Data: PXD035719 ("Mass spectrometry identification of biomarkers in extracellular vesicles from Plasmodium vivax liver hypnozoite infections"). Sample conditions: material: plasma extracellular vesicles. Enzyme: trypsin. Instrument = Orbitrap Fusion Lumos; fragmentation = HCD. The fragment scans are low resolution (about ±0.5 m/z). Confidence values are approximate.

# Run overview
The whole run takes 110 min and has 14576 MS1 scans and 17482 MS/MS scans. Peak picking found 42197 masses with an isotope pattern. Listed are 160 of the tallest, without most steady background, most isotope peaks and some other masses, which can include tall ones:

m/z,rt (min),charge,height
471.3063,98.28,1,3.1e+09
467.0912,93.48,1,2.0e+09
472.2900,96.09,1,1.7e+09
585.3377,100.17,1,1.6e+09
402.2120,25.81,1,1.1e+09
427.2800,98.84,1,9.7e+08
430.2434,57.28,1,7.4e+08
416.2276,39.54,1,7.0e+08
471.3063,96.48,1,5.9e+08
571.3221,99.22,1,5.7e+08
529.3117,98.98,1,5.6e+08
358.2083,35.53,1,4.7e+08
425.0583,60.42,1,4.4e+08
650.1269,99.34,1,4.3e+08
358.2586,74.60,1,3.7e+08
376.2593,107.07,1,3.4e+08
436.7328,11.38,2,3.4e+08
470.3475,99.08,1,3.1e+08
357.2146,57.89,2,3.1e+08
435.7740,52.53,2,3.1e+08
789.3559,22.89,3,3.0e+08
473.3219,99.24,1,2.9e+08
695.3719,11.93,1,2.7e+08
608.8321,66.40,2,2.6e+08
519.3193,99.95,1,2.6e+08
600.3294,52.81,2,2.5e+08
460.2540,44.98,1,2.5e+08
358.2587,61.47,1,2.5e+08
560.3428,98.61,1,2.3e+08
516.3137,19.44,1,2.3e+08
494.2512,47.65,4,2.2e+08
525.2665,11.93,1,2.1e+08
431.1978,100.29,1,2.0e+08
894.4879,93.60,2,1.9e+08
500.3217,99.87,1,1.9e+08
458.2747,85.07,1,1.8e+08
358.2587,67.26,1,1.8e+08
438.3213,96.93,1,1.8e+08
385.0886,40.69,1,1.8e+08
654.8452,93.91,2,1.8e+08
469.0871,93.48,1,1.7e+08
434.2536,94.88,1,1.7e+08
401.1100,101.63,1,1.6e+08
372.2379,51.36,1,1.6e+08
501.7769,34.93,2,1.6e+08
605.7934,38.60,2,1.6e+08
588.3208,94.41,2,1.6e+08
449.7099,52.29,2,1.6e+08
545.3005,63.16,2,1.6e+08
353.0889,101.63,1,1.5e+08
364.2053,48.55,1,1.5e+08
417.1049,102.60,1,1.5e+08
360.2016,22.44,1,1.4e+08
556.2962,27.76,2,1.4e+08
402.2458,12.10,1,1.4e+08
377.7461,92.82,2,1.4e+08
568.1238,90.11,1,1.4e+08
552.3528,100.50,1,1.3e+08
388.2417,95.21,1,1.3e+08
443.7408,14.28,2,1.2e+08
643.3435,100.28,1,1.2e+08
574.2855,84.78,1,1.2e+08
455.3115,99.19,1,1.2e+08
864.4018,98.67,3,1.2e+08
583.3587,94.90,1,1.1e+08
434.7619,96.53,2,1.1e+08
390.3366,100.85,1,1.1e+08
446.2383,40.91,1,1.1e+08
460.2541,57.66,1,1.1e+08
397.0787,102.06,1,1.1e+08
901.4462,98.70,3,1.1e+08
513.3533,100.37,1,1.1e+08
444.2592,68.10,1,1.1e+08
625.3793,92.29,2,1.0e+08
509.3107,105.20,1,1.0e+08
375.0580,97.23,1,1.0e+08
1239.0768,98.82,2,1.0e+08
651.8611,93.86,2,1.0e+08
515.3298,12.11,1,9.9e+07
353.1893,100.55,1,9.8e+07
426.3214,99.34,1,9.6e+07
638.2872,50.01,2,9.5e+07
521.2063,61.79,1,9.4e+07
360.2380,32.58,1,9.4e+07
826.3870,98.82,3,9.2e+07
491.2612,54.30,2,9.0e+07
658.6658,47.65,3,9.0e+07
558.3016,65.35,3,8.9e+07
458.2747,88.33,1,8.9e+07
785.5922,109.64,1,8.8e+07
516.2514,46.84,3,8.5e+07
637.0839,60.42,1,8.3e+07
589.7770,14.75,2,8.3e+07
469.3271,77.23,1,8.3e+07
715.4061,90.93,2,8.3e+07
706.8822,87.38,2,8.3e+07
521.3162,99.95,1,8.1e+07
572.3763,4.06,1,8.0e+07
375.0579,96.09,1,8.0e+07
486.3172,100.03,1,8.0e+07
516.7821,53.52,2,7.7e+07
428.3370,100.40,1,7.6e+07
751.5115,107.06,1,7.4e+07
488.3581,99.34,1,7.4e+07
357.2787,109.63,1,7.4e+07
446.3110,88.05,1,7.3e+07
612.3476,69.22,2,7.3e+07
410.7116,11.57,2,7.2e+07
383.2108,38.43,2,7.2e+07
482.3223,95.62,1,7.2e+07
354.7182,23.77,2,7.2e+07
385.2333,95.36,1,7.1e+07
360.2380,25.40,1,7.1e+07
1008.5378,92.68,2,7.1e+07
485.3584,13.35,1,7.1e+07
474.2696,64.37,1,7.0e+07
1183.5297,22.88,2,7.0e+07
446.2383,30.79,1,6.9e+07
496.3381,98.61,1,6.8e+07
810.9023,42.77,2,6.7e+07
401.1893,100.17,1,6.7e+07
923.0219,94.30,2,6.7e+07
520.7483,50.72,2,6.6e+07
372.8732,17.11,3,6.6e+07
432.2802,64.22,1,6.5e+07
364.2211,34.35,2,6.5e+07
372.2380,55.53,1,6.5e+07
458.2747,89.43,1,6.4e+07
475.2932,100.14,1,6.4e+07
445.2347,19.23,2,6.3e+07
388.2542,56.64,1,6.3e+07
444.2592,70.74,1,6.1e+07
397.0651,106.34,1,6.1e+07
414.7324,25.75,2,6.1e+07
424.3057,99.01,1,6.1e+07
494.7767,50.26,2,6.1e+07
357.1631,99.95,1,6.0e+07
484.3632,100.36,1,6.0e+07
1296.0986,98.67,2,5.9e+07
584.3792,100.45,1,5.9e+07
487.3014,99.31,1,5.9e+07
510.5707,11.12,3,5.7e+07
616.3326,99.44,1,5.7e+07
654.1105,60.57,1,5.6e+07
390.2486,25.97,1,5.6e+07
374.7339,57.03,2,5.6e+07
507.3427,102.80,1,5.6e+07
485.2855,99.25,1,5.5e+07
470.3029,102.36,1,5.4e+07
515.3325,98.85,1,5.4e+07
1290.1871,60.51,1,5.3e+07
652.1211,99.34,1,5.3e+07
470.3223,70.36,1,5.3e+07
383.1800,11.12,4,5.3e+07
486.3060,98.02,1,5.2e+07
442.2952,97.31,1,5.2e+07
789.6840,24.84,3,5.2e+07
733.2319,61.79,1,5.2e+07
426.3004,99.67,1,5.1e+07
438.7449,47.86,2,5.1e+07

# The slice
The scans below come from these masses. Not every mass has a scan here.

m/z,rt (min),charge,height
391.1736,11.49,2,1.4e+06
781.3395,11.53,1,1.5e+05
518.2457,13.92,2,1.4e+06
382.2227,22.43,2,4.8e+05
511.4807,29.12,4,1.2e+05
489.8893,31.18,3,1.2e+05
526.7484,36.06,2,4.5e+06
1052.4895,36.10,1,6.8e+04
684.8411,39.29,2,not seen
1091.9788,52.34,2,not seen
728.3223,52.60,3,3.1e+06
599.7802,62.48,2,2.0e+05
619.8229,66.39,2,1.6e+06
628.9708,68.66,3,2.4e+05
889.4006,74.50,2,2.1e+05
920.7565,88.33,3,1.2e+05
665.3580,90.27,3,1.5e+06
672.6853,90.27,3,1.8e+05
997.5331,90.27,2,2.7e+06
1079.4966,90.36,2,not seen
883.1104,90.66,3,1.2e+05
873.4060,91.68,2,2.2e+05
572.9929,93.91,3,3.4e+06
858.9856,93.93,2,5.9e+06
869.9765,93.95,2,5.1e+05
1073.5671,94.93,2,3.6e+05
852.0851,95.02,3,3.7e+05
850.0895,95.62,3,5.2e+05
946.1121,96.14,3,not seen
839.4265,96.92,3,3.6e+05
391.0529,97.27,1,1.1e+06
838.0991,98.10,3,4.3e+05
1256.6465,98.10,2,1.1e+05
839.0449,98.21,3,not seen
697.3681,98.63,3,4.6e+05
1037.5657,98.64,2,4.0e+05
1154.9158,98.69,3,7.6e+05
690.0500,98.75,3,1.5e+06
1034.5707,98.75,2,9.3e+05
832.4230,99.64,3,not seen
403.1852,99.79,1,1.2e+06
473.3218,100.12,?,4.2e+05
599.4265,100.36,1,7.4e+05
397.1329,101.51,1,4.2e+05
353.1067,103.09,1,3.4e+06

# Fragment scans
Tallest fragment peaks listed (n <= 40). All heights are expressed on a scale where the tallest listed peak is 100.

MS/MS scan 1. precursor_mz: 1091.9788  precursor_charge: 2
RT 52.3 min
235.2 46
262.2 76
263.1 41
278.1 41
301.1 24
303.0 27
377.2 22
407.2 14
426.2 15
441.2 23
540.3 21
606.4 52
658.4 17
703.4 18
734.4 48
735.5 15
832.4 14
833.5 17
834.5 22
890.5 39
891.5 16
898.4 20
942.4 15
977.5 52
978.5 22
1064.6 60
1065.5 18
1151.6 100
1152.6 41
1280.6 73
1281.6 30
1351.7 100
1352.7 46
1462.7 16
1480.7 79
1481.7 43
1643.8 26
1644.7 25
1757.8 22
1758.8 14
Assignment: YVYNYEAESSSGVQGTADSR
Estimated probability: 99%
Peak labels:
a2	235.2
y2	262.2
y3	377.2
b3	426.2
b4	540.3
y6	606.4
b5	703.4
y7	734.4
y7 M+1	735.5
b6	832.4
y8	833.5
y9	890.5
y9 M+1	891.5
y10	977.5
y10 M+1	978.5
y11	1064.6
y11 M+1	1065.5
y12	1151.6
y12 M+1	1152.6
y13	1280.6
y13 M+1	1281.6
y14	1351.7
y14 M+1	1352.7
y15-H2O	1462.7
y15	1480.7
y15 M+1	1481.7
y16	1643.8
y16 M+1	1644.7
y17	1757.8
y17 M+1	1758.8

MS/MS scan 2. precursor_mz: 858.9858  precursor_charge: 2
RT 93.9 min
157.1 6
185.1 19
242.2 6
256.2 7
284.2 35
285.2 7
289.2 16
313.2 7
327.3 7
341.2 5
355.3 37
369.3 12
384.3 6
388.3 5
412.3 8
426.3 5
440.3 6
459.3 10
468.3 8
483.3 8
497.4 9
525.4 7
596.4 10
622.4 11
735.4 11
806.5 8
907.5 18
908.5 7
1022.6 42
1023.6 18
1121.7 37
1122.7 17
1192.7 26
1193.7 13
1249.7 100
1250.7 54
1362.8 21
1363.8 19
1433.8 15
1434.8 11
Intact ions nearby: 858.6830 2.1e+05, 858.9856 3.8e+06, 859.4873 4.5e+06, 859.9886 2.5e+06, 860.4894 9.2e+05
Assignment: ALVALGAVDTALYAVGGR
Estimated probability: 99%
Peak labels:
b2	185.1
a3	256.2
b3	284.2
y3	289.2
a4	327.3
b4	355.3
y4	388.3
a5	440.3
y5	459.3
b5	468.3
a6	497.4
b6	525.4
b7	596.4
y6	622.4
y7	735.4
y8	806.5
y9	907.5
y9 M+1	908.5
y10	1022.6
y10 M+1	1023.6
y11	1121.7
y11 M+1	1122.7
y12	1192.7
y12 M+1	1193.7
y13	1249.7
y13 M+1	1250.7
y14	1362.8
y14 M+1	1363.8
y15	1433.8
y15 M+1	1434.8

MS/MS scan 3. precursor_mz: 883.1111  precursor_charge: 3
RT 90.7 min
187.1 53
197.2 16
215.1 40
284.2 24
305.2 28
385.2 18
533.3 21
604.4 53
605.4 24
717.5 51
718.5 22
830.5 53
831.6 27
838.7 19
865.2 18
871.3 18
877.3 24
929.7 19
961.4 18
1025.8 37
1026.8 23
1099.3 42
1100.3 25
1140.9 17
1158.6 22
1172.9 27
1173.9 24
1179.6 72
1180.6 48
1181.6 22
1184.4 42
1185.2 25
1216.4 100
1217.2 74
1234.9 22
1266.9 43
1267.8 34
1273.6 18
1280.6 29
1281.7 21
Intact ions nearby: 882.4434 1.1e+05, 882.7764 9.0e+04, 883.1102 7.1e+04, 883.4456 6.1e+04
Assignment: ITSFM(ox)ENYRITDNDVLIAIDSAK selected as M+2
Estimated probability: 98%
Peak labels:
a2	187.1
b2-H2O	197.2
b2	215.1
b3-H2O	284.2
y3	305.2
y5	533.3
y6	604.4
y6 M+1	605.4
y7	717.5
y7 M+1	718.5
y8	830.5
y8 M+1	831.6
y9	929.7
y17++	961.4
y18++	1025.8
y19++	1099.3
b9 or y11	1158.6
y20++	1172.9
y21++	1216.4
y22++	1266.9
y12	1273.6

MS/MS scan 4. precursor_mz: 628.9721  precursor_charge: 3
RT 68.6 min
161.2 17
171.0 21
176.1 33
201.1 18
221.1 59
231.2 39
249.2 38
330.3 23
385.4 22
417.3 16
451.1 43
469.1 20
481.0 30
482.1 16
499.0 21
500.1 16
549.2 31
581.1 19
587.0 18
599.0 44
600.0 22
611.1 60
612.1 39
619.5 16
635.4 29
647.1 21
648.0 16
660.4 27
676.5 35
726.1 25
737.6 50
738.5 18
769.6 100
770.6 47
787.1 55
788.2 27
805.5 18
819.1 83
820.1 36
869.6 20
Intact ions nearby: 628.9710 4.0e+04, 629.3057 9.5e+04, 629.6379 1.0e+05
Assignment: FTVSVDM(diox)MHAVSYPLR
Estimated probability: 50%
Not ruled out: FTVSVDMM(diox)HAVSYPLR (40%)
Peak labels under the best match:
a2	221.1
b2-H2O	231.2
b2	249.2
b3-H2O	330.3
y3	385.4
b4-H2O	417.3
y5	635.4
b12-H2O++	660.4
y11++	676.5
y12++	726.1
y13++	769.6
y7	805.5
y14++	819.1
y15++	869.6

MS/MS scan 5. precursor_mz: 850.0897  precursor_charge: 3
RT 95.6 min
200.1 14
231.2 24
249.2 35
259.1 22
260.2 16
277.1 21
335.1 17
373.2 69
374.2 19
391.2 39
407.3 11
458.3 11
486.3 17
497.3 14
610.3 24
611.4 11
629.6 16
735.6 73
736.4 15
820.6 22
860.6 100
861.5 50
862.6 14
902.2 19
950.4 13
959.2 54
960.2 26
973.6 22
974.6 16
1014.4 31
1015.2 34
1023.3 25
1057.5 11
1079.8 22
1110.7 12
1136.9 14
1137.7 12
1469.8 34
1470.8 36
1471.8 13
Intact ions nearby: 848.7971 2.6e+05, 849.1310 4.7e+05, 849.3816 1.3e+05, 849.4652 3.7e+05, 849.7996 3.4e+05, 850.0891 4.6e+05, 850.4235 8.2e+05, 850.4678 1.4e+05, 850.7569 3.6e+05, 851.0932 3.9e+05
Assignment: EFNLQNM(diox)GLPDFHIPENLFLK
Estimated probability: 80%
Peak labels:
a2	249.2
b2-H2O	259.1
y2	260.2
b2	277.1
b3-H2O	373.2
b3-H2O M+1	374.2
b3	391.2
y3	407.3
y11+++	458.3
b4-H2O	486.3
y10++	629.6
y12++	735.6
y14++	820.6
y7	860.6
y7 M+1	861.5
y15++	902.2
y16++	959.2
y8	973.6
y8 M+1	974.6
b17++	1015.2
y17++	1023.3
y18++	1079.8
y9	1110.7
y19++	1136.9
y12	1469.8
y12 M+1	1470.8

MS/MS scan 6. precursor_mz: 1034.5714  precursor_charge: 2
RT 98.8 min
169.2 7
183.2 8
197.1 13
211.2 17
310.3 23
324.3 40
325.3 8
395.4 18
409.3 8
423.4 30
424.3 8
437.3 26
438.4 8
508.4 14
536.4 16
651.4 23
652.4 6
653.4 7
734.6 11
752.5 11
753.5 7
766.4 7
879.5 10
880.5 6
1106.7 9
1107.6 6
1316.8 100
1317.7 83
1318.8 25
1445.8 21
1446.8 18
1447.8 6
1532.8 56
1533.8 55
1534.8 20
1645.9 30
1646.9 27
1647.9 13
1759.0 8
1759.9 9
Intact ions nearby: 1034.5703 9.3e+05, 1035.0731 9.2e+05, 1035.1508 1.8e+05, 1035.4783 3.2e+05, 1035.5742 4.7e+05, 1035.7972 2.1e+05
Assignment: VPLLLSEPINIIDALEM(diox)R
Estimated probability: 85%
Peak labels:
a2	169.2
b2	197.1
b3	310.3
a4	395.4
b4	423.4
b4 M+1	424.3
a5	508.4
b5	536.4
y5	651.4
y5 M+1	652.4
b7-H2O	734.6
b7	752.5
b7 M+1	753.5
y6	766.4
y7	879.5
y7 M+1	880.5
y9	1106.7
y9 M+1	1107.6
y11	1316.8
y11 M+1	1317.7
y12	1445.8
y12 M+1	1446.8
y13	1532.8
y13 M+1	1533.8
y14	1645.9
y14 M+1	1646.9
y15	1759.0
y15 M+1	1759.9

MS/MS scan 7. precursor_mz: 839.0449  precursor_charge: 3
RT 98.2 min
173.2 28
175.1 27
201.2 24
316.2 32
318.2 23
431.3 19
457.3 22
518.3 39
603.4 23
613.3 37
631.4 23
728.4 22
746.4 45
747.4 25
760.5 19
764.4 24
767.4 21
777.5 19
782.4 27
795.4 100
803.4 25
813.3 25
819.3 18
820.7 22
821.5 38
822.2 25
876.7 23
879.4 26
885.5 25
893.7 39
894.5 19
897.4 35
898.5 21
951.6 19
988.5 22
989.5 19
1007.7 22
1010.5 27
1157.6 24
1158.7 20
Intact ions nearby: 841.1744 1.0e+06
Assignment: unassigned

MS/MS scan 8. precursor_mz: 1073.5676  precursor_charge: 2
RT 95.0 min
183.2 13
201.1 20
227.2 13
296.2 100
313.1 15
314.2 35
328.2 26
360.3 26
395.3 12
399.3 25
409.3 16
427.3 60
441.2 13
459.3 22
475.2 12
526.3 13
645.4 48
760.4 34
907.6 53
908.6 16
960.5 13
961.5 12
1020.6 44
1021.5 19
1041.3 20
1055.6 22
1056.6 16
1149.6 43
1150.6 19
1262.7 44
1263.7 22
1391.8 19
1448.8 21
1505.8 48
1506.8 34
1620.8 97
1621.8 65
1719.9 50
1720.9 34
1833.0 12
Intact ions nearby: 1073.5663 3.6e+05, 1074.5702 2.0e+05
Assignment: VTILVDGGELELFDGEVNVK
Estimated probability: 99%
Peak labels:
b2-H2O	183.2
b2	201.1
b3-H2O	296.2
b3	314.2
y3	360.3
a4	399.3
b4-H2O	409.3
b4	427.3
y4-H2O	441.2
y4	459.3
b5	526.3
y6	645.4
y7	760.4
y8	907.6
y8 M+1	908.6
y9	1020.6
y9 M+1	1021.5
y10	1149.6
y10 M+1	1150.6
y11	1262.7
y11 M+1	1263.7
y12	1391.8
y13	1448.8
y14	1505.8
y14 M+1	1506.8
y15	1620.8
y15 M+1	1621.8
y16	1719.9
y16 M+1	1720.9
y17	1833.0

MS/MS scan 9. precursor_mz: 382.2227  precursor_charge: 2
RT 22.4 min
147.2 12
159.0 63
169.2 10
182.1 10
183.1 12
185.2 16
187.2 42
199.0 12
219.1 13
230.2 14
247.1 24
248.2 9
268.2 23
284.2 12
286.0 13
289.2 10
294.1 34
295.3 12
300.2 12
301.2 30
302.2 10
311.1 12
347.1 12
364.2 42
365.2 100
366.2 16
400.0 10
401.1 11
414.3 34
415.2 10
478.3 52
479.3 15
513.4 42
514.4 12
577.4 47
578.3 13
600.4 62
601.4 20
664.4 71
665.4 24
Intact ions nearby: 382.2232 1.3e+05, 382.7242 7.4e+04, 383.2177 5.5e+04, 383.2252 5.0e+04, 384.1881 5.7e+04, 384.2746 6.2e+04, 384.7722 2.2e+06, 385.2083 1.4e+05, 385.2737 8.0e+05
Assignment: VSVIAM(ox)K
Estimated probability: 99%
Peak labels:
y1	147.2
a2	159.0
b2-H2O	169.2
b2	187.2
b3-H2O	268.2
y5++	289.2
y2	294.1
y3	365.2
y3 M+1	366.2
y4	478.3
y4 M+1	479.3
y5	577.4
y5 M+1	578.3
y6	664.4
y6 M+1	665.4

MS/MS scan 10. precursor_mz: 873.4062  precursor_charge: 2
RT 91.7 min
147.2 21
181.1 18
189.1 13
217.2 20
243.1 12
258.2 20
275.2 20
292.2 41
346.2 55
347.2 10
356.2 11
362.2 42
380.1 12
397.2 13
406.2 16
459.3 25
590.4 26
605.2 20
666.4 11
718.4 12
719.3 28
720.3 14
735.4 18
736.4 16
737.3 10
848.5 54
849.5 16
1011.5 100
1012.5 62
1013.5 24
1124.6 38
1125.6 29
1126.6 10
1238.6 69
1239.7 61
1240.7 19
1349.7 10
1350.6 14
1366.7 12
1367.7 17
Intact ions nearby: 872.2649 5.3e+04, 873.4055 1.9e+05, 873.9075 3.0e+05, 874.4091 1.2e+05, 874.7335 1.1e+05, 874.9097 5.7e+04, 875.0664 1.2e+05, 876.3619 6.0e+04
Assignment: DTYQNLYEEMLAQK
Estimated probability: 99%
Peak labels:
y1	147.2
a2	189.1
b2	217.2
y2-NH3	258.2
y2	275.2
y3	346.2
b3-H2O	362.2
b3	380.1
y4	459.3
y5	590.4
b5-NH3	605.2
b6-NH3	718.4
y6	719.3
y6 M+1	720.3
b6	735.4
y7	848.5
y7 M+1	849.5
y8	1011.5
y8 M+1	1012.5
y9	1124.6
y9 M+1	1125.6
y10	1238.6
y10 M+1	1239.7
y11-NH3	1349.7
y11	1366.7

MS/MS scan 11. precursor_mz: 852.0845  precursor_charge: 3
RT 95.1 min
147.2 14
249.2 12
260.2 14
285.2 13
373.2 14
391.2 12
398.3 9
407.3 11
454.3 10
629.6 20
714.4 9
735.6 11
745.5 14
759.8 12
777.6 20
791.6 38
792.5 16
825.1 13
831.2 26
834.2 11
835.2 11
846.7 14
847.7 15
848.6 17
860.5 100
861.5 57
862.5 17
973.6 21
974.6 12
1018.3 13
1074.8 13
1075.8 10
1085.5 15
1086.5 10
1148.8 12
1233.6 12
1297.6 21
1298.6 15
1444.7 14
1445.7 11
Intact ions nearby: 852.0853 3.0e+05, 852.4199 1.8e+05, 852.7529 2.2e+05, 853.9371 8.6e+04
Assignment: no peptide assigned

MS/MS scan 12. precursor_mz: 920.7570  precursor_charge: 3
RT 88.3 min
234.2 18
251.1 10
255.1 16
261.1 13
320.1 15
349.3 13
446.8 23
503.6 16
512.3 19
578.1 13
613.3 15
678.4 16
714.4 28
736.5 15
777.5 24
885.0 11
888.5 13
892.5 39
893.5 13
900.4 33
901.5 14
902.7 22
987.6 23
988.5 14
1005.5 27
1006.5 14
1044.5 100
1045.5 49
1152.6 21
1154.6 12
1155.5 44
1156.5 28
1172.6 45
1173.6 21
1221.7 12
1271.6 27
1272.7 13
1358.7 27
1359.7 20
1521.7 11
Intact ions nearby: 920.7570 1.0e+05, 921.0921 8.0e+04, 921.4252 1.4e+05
Assignment: M(ox)KTDSVVDLFSYSVQGSGETTYDSK
Estimated probability: 99%
Peak labels:
y2	234.2
y3	349.3
b8++	446.8
b9++	503.6
y4	512.3
y5	613.3
b6	678.4
y6	714.4
b13-H2O++	736.5
b7	777.5
b8	892.5
b8 M+1	893.5
y8	900.4
y8 M+1	901.5
y9 or b9-H2O	987.6
b9	1005.5
b9 M+1	1006.5
y10	1044.5
y10 M+1	1045.5
b10	1152.6
y11-H2O	1154.6
y11-NH3	1155.5
y11-NH3 M+1	1156.5
y11	1172.6
y11 M+1	1173.6
b11-H2O	1221.7
y12	1271.6
y12 M+1	1272.7
y13	1358.7
y13 M+1	1359.7
y14	1521.7

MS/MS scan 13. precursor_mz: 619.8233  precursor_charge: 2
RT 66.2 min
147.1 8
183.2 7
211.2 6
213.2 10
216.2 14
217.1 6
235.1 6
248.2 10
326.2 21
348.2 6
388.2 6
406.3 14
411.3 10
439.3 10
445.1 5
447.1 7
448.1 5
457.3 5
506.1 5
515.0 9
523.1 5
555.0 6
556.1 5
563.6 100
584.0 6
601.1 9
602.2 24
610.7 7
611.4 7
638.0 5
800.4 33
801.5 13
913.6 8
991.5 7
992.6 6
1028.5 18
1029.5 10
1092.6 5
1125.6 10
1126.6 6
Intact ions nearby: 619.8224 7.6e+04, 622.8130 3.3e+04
Assignment: unidentified

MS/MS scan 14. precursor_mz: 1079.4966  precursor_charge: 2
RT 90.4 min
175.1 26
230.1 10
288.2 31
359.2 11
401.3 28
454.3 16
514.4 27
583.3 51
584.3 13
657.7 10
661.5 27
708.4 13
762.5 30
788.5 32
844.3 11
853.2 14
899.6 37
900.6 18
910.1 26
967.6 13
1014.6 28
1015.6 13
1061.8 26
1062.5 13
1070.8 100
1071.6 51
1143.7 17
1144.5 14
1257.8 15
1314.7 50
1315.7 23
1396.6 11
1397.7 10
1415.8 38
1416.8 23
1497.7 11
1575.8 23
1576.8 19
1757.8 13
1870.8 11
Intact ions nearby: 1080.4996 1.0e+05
Assignment: (pyro)-QIDNEC(cam)TGNEDHTFLILR
Estimated probability: 99%
Peak labels:
y1	175.1
y2	288.2
y3	401.3
b4	454.3
y4	514.4
b5	583.3
b5 M+1	584.3
y5	661.5
y12++	708.4
y6	762.5
y13++	788.5
b7	844.3
y14++	853.2
y7	899.6
y7 M+1	900.6
y15++	910.1
y16++	967.6
y8	1014.6
y8 M+1	1015.6
precursor-H2O++	1070.8
y9	1143.7
y10	1257.8
y11	1314.7
y11 M+1	1315.7
b12	1396.6
y12	1415.8
y12 M+1	1416.8
b13	1497.7
y13	1575.8
y13 M+1	1576.8
b15	1757.8
b16	1870.8

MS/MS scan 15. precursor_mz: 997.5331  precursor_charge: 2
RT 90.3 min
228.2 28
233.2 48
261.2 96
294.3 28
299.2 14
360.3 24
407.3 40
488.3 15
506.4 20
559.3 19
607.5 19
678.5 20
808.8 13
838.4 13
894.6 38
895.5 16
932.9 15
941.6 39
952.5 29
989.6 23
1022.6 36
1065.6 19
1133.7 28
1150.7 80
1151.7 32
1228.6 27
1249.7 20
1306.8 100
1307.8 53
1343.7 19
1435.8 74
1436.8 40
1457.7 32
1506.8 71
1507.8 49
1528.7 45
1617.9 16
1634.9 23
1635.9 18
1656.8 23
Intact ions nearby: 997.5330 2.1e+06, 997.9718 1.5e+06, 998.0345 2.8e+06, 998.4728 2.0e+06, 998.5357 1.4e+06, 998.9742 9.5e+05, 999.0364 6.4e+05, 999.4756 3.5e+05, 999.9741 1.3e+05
Assignment: FLVQAEGVQQSEATVLFK
Estimated probability: 99%
Peak labels:
a2	233.2
b2	261.2
y2	294.3
b3	360.3
y3	407.3
b4	488.3
y4	506.4
b5	559.3
y5	607.5
y6	678.5
y8	894.6
y8 M+1	895.5
y9	1022.6
y10-NH3	1133.7
y10	1150.7
y10 M+1	1151.7
y11	1249.7
y12	1306.8
y12 M+1	1307.8
y13	1435.8
y13 M+1	1436.8
y14	1506.8
y14 M+1	1507.8
y15-NH3	1617.9
y15	1634.9
y15 M+1	1635.9

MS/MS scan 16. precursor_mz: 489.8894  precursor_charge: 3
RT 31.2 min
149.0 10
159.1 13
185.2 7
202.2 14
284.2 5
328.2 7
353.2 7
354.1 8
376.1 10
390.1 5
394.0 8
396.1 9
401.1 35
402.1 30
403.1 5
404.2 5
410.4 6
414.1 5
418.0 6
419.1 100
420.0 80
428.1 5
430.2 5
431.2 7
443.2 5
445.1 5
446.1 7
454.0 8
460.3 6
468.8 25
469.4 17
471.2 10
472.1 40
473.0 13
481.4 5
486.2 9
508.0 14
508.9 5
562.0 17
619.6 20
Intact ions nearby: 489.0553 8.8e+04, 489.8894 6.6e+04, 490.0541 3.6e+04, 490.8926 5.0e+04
Assignment: ETDWVRQEM(diox)NK
Estimated probability: 80%
Peak labels:
W immonium	159.1
b6++	394.0
y6++	419.1
y7++	468.8
y8++	562.0
y9++	619.6

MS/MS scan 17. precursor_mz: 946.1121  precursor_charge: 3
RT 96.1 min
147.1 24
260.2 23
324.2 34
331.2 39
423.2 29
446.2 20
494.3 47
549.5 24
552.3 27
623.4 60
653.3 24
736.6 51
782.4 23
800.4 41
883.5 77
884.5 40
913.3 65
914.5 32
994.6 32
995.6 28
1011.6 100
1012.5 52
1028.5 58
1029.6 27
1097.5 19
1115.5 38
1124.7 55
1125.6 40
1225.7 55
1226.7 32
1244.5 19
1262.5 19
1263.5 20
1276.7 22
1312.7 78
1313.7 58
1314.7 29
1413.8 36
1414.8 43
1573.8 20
Assignment: ADHVETFLDSM(ox)C(cam)TSTLQFLEYALK selected as M+1
Estimated probability: 99%
Peak labels:
y1	147.1
y2	260.2
b3	324.2
y3	331.2
b4	423.2
y4	494.3
b10-H2O++	549.5
b5	552.3
y5	623.4
b6	653.3
y6	736.6
b7-H2O	782.4
b7	800.4
y7	883.5
y7 M+1	884.5
b16++ or b8	913.3
y8-NH3	994.6
y8	1011.6
y8 M+1	1012.5
b9	1028.5
b9 M+1	1029.6
b10-H2O	1097.5
b10	1115.5
y9	1124.7
y9 M+1	1125.6
y10	1225.7
y10 M+1	1226.7
b11	1262.5
y11	1312.7
y11 M+1	1313.7
y12	1413.8
y13	1573.8

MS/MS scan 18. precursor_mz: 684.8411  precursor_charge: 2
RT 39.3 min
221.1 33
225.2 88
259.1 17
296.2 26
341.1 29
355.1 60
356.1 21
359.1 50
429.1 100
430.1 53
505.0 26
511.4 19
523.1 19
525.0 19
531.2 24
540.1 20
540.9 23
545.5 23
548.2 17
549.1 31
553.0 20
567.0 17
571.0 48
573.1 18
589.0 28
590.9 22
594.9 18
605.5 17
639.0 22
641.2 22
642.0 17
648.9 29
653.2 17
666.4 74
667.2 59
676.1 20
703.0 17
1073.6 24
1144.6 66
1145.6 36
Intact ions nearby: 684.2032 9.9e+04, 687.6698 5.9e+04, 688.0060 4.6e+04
Assignment: SHAEDLGNLEGVK
Estimated probability: 99%
Peak labels:
b2	225.2
b3	296.2
y7++	359.1
y5	545.5
y11++	573.1
precursor-H2O++	676.1
y10	1073.6
y11	1144.6
y11 M+1	1145.6

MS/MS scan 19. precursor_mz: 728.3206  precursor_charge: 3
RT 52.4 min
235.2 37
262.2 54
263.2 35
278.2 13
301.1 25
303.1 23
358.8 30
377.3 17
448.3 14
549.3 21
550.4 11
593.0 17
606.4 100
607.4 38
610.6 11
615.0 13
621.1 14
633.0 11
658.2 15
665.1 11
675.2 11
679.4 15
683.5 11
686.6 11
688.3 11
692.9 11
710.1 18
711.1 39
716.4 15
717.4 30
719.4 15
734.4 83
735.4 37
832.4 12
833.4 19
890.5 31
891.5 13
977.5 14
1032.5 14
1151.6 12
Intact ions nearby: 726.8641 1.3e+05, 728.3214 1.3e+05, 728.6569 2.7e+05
The same neutral mass as scan 1, in a different charge state and at about the same time. Shared peaks include that scan's y2, y3, y6, y7, y8, y9, y10 and y12.
Assignment: YVYNYEAESSSGVQGTADSR
Estimated probability: 99%
Peak labels:
a2	235.2
y2	262.2
y3	377.3
y4	448.3
y5	549.3
y6	606.4
y6 M+1	607.4
y7-H2O or b13-H2O++	716.4
y7-NH3	717.4
y7	734.4
y7 M+1	735.4
b6	832.4
y8	833.4
y9	890.5
y9 M+1	891.5
y10	977.5
b8	1032.5
y12	1151.6

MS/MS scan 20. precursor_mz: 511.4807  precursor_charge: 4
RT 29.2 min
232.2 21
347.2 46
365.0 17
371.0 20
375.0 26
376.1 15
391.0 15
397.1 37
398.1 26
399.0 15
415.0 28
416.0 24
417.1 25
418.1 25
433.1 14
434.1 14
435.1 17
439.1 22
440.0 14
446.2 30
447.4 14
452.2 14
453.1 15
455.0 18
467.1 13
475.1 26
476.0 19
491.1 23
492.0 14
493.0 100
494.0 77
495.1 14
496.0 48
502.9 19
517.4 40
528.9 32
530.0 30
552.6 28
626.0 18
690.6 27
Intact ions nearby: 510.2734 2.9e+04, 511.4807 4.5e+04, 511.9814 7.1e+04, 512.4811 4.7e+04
Assignment: HAGVSAELHSNM(ox)EM(ox)AVDGR
Estimated probability: 99%
Peak labels:
y2	232.2
y3	347.2
y4	446.2
b5	452.2
y5	517.4
b11++	552.6
b12++	626.0
b13++	690.6

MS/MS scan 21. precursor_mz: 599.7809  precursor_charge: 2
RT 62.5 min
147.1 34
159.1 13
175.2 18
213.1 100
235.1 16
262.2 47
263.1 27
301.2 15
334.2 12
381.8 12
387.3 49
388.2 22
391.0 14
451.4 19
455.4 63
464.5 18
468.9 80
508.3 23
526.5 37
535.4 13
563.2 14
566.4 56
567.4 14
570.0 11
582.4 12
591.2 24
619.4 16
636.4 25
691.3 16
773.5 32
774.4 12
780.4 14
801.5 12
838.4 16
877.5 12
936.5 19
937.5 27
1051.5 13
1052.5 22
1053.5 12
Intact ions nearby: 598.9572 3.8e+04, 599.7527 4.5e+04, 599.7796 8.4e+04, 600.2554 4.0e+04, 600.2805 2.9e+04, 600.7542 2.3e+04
Assignment: FDYHQFVDK
Estimated probability: 99%
Peak labels:
y1	147.1
a2	235.1
y2	262.2
b2	263.1
y6++	387.3
y7++	468.9
y4	508.3
y8++	526.5
b4	563.2
precursor-H2O++	591.2
y5-NH3	619.4
y5	636.4
b5	691.3
y6	773.5
y6 M+1	774.4
b6	838.4
y7	936.5
b7	937.5
y8	1051.5
b8	1052.5
b8 M+1	1053.5

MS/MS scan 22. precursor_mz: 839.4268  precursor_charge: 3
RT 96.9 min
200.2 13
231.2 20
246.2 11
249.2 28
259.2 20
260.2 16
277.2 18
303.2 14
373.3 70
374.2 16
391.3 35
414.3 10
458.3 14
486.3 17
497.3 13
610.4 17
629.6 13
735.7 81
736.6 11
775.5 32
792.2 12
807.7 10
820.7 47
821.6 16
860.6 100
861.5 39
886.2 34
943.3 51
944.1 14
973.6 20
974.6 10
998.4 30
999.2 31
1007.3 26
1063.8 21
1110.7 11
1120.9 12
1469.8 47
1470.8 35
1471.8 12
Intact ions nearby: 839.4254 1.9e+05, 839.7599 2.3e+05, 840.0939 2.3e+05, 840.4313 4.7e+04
Assignment: EFNLQNMGLPDFHIPENLFLK
Estimated probability: 99%
Peak labels:
a2	249.2
b2-H2O	259.2
y2	260.2
b2	277.2
b3-H2O	373.3
b3-H2O M+1	374.2
b3	391.3
y11+++	458.3
b4-H2O	486.3
y10++	629.6
y12++	735.7
y13++	792.2
y14++	820.7
y7	860.6
y7 M+1	861.5
y15++	886.2
y16++	943.3
y8	973.6
y8 M+1	974.6
b17++	999.2
y17++	1007.3
y18++	1063.8
y9	1110.7
y19++	1120.9
y12	1469.8
y12 M+1	1470.8

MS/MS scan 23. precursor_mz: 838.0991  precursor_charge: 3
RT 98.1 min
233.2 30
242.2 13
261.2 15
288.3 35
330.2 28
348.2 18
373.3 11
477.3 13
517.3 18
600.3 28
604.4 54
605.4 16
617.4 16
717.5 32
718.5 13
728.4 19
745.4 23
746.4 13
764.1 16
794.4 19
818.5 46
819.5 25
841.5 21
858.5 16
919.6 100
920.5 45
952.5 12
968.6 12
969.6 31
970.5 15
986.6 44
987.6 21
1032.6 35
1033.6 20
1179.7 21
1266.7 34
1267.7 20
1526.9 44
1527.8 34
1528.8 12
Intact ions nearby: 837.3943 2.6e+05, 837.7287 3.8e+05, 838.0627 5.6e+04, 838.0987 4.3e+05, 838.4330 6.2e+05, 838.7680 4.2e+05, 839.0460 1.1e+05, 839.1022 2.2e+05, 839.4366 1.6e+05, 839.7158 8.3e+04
Assignment: QNFNLQLQPYSFITTLSNDLR
Estimated probability: 99%
Peak labels:
y2	288.3
b3-NH3 or b6++	373.3
y4	517.3
b5-NH3	600.3
y5	604.4
y5 M+1	605.4
b5	617.4
y6	717.5
y6 M+1	718.5
b6-NH3	728.4
b6	745.4
b6 M+1	746.4
y13++	764.1
y7	818.5
y7 M+1	819.5
b7-NH3	841.5
b7	858.5
y8	919.6
y8 M+1	920.5
b8-H2O	968.6
b8-NH3	969.6
b8-NH3 M+1	970.5
b8	986.6
b8 M+1	987.6
y9	1032.6
y9 M+1	1033.6
y10	1179.7
y11	1266.7
y11 M+1	1267.7
y13	1526.9
y13 M+1	1527.8

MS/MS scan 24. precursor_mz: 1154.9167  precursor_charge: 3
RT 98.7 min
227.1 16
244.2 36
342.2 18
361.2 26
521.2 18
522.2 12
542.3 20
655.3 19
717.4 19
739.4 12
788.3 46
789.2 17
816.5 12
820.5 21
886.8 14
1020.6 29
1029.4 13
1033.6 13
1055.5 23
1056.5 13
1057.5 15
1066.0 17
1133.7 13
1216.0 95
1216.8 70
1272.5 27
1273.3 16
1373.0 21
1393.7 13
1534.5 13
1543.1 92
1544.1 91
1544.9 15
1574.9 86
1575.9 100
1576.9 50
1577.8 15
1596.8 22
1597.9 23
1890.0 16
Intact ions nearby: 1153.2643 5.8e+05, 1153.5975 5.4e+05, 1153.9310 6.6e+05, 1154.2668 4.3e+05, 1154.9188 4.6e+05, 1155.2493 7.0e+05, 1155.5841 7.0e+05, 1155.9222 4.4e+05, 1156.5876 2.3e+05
Assignment: YSQPEDSLIPFFEITVPESQLTVSQFTLPK + a sodium ion in place of a proton (+21.982 Da) (site open)
Estimated probability: 40%
Peak labels:
y2-NH3	227.1
y2	244.2
b3-H2O	361.2
y13++	739.4
y14++ or b13++	788.3
y7	820.5
y9	1020.6
b9	1033.6
y10	1133.7
y21++	1216.0
y22++	1272.5
y27++	1543.1
y14	1574.9
b13	1575.9
b13 M+1	1576.9

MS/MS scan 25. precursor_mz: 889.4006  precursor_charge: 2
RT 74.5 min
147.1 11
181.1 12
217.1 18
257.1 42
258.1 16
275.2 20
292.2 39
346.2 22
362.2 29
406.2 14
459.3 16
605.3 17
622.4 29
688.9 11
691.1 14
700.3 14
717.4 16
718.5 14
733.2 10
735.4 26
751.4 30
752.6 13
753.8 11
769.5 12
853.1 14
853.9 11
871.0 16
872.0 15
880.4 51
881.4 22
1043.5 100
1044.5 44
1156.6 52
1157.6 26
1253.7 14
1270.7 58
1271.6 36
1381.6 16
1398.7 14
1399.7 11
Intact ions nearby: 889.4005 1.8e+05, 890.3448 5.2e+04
Compared with scan 10, this peptide measures about 31.99 Da heavier. Shared peaks include scan 10's b2, b6, y1, y2, y3 and y4. Moved by the same mass: scan 10's y6 to 751.4, y8 to 1043.5, y9 to 1156.6, y10 to 1270.7, y11 to 1398.7.
Assignment: DTYQNLYEEM(diox)LAQK
Estimated probability: 85%
Peak labels:
y1	147.1
b2	217.1
y2-H2O	257.1
y2	275.2
y3	346.2
b3-H2O	362.2
y4	459.3
b5-NH3	605.3
y5 or b5	622.4
y11-H2O++	691.1
b6-H2O	717.4
b6	735.4
y6	751.4
y6 M+1	752.6
y8	1043.5
y8 M+1	1044.5
y9	1156.6
y9 M+1	1157.6
y10-NH3	1253.7
y10	1270.7
y10 M+1	1271.6
y11-NH3	1381.6
y11	1398.7
y11 M+1	1399.7

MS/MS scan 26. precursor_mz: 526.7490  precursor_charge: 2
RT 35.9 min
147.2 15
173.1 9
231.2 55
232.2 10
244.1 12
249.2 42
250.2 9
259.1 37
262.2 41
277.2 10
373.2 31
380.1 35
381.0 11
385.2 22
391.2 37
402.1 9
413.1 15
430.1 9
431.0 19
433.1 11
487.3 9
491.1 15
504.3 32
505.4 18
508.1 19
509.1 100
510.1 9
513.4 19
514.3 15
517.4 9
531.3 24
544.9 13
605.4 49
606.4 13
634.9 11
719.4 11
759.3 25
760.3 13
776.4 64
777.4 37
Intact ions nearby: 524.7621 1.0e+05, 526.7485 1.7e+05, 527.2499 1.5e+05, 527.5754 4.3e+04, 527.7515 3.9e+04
Assignment: EFGNTLEDK
Estimated probability: 99%
Peak labels:
y1	147.2
y2-H2O	244.1
a2	249.2
b2-H2O	259.1
y2	262.2
b2	277.2
y3-H2O	373.2
y3	391.2
b4-H2O	430.1
y4	504.3
b5-H2O	531.3
y5	605.4
y5 M+1	606.4
y6	719.4
y7-NH3	759.3
y7-NH3 M+1	760.3
y7	776.4
y7 M+1	777.4

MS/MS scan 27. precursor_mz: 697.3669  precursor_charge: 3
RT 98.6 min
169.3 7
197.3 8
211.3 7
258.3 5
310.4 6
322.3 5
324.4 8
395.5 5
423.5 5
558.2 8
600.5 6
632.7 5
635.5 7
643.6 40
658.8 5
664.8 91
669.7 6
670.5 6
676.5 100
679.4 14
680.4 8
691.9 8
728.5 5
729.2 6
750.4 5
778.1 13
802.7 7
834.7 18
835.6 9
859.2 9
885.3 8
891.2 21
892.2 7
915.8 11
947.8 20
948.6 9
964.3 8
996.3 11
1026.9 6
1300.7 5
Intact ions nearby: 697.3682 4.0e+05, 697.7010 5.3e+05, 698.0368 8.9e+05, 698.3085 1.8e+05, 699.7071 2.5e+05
Relative to scan 6, this peptide measures about 21.95 Da heavier. Shared peaks include that scan's b2, b3 and b4.
Assignment: VPLLLSEPINIIDALEM(ox)R + a calcium ion in place of two protons (+37.947 Da) (site open)
Estimated probability: 90%
Peak labels:
a2	169.3
b2	197.3
b3	310.4
y2	322.3
b4	423.5
y5	635.5
b13++	728.5
y6	750.4
y13++	778.1
y14++	834.7
b16++	885.3
y15++	891.2
y16++	947.8
y17++	996.3
y11	1300.7

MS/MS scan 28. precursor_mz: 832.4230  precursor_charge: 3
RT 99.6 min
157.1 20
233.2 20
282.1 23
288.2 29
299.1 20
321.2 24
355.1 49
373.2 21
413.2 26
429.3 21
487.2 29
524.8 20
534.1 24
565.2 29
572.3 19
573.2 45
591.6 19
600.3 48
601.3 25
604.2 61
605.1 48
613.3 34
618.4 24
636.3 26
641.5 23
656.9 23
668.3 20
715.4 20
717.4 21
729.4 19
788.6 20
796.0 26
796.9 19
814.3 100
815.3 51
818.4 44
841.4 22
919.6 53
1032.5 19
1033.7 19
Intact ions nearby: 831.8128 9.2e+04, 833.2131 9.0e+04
Relative to scan 23, this peptide measures about 17.03 Da lighter. The peaks in common include scan 23's y2, y5, y6, y7, y8 and y9. Shifted by that mass: that scan's b5 to 600.3, b7 to 841.4.
Assignment: (pyro)-QNFNLQLQPYSFITTLSNDLR
Estimated probability: 99%
Peak labels:
y1-H2O	157.1
y2	288.2
b3-H2O	355.1
b3	373.2
b4	487.2
a5	572.3
b5	600.3
b5 M+1	601.3
y5	604.2
y12++	715.4
y6	717.4
y7	818.4
b7	841.4
y8	919.6
y9	1032.5

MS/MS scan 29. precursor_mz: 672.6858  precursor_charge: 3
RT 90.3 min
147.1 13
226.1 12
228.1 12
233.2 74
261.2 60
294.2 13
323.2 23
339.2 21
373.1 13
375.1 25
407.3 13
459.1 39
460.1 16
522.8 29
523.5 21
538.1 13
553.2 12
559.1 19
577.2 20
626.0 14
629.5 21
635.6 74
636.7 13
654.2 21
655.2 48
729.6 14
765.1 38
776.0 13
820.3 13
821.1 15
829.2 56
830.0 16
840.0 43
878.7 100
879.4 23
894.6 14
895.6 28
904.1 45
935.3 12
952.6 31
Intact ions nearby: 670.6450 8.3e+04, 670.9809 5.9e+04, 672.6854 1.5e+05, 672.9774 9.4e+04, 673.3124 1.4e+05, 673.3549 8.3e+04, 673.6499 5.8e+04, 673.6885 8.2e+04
Relative to scan 15, this peptide measures about 21.98 Da heavier. The peaks in common include scan 15's b2, b5, y2 and y3.
Assignment: FLVQAEGVQQSEATVLFK and a sodium ion in place of a proton (+21.982 Da), position not fixed by the fragments
Estimated probability: 90%
Peak labels:
y1	147.1
a2	233.2
b2	261.2
y2	294.2
y3	407.3
y9++	522.8
b5	559.1
y13++	729.6
y14++	765.1
y7 or y15++	829.2
y16++	878.7
b17++ or y17++	935.3

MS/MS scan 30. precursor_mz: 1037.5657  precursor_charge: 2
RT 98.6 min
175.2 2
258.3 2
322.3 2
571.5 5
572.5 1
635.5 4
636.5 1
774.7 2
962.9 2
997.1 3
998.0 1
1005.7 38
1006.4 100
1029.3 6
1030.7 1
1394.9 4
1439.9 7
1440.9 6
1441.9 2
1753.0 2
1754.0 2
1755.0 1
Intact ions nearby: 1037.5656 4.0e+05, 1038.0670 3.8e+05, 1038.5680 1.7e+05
Assignment: VPLLLSEPINIIDALEM(ox)R + a sodium ion in place of a proton (+21.982 Da) (site open)
Estimated probability: 40%
Peak labels:
y1	175.2
y2	322.3
y5	635.5
y5 M+1	636.5
b13	1439.9
b13 M+1	1440.9
b16	1753.0
b16 M+1	1754.0

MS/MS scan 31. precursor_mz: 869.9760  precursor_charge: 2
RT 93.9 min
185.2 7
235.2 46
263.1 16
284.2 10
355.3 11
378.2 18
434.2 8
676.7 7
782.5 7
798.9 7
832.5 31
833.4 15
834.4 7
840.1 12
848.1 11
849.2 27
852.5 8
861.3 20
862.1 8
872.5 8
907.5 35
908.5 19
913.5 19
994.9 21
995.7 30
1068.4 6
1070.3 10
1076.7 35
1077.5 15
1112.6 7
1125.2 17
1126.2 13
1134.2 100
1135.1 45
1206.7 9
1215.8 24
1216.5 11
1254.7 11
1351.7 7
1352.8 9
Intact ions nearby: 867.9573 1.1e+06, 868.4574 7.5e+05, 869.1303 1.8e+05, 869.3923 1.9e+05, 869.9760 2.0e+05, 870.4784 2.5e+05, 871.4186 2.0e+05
Assignment: ALVALGAVDTALYAVGGR plus a sodium ion in place of a proton (+21.982 Da), site not determined
Estimated probability: 35%
Peak labels:
b2	185.2
b3	284.2
b4	355.3
b9	832.5
b9 M+1	833.4
precursor-H2O++	861.3
y9	907.5
y9 M+1	908.5
y13-NH3	1254.7
b14	1351.7

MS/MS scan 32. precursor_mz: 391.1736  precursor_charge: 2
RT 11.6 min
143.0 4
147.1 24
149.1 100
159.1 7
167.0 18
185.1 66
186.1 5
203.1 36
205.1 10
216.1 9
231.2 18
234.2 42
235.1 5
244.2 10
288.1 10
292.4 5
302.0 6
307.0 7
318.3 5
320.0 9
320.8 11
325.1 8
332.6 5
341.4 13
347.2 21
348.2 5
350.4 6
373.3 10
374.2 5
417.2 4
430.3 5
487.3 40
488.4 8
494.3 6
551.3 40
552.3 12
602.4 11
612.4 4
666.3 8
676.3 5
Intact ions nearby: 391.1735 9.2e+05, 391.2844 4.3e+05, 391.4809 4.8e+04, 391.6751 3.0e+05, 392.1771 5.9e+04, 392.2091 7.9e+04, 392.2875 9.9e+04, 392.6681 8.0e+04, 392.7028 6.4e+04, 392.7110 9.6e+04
Assignment: DDGM(ox)LSK
Estimated probability: 99%
Peak labels:
y1	147.1
a2	203.1
y2-H2O	216.1
b2	231.2
y2	234.2
b3	288.1
y3	347.2
b4-H2O	417.2
y4	494.3
y5	551.3
y5 M+1	552.3
y6	666.3

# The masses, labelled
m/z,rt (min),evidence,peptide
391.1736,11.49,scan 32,DDGM(ox)LSK
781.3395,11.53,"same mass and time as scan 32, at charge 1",DDGM(ox)LSK
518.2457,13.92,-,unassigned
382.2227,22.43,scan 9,VSVIAM(ox)K
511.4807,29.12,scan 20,HAGVSAELHSNM(ox)EM(ox)AVDGR
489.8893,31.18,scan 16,ETDWVRQEM(diox)NK (uncertain)
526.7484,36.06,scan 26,EFGNTLEDK
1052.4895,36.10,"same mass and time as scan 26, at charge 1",EFGNTLEDK
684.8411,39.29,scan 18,SHAEDLGNLEGVK
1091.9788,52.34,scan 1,YVYNYEAESSSGVQGTADSR
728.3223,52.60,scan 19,YVYNYEAESSSGVQGTADSR
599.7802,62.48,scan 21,FDYHQFVDK
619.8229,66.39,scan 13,unassigned
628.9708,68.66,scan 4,FTVSVDM(diox)MHAVSYPLR (site uncertain)
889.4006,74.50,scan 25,DTYQNLYEEM(diox)LAQK
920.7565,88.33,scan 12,M(ox)KTDSVVDLFSYSVQGSGETTYDSK
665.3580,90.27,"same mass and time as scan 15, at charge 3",FLVQAEGVQQSEATVLFK
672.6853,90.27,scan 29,FLVQAEGVQQSEATVLFK with a sodium ion in place of a proton (+21.982 Da); the site is not settled
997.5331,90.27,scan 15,FLVQAEGVQQSEATVLFK
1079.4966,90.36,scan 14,(pyro)-QIDNEC(cam)TGNEDHTFLILR
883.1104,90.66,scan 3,ITSFM(ox)ENYRITDNDVLIAIDSAK selected as M+2
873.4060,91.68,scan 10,DTYQNLYEEMLAQK
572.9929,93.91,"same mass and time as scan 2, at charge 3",ALVALGAVDTALYAVGGR
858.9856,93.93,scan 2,ALVALGAVDTALYAVGGR
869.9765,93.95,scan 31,"ALVALGAVDTALYAVGGR, carrying a sodium ion in place of a proton (+21.982 Da) at an undetermined site (only a guess)"
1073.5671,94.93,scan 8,VTILVDGGELELFDGEVNVK
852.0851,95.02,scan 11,unassigned
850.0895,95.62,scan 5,EFNLQNM(diox)GLPDFHIPENLFLK (uncertain)
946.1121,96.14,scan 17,ADHVETFLDSM(ox)C(cam)TSTLQFLEYALK selected as M+1
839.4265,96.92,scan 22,EFNLQNMGLPDFHIPENLFLK
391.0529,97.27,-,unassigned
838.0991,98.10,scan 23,QNFNLQLQPYSFITTLSNDLR
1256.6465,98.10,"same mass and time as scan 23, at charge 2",QNFNLQLQPYSFITTLSNDLR
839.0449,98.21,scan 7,unassigned
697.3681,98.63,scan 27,"VPLLLSEPINIIDALEM(ox)R, carrying a calcium ion in place of two protons (+37.947 Da) at an undetermined site"
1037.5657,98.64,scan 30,VPLLLSEPINIIDALEM(ox)R with a sodium ion in place of a proton (+21.982 Da) (unlocalised) (only a guess)
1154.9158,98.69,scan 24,YSQPEDSLIPFFEITVPESQLTVSQFTLPK + a sodium ion in place of a proton (+21.982 Da) (site open) (only a guess)
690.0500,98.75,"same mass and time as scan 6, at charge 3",VPLLLSEPINIIDALEM(diox)R
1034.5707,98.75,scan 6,VPLLLSEPINIIDALEM(diox)R
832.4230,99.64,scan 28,(pyro)-QNFNLQLQPYSFITTLSNDLR
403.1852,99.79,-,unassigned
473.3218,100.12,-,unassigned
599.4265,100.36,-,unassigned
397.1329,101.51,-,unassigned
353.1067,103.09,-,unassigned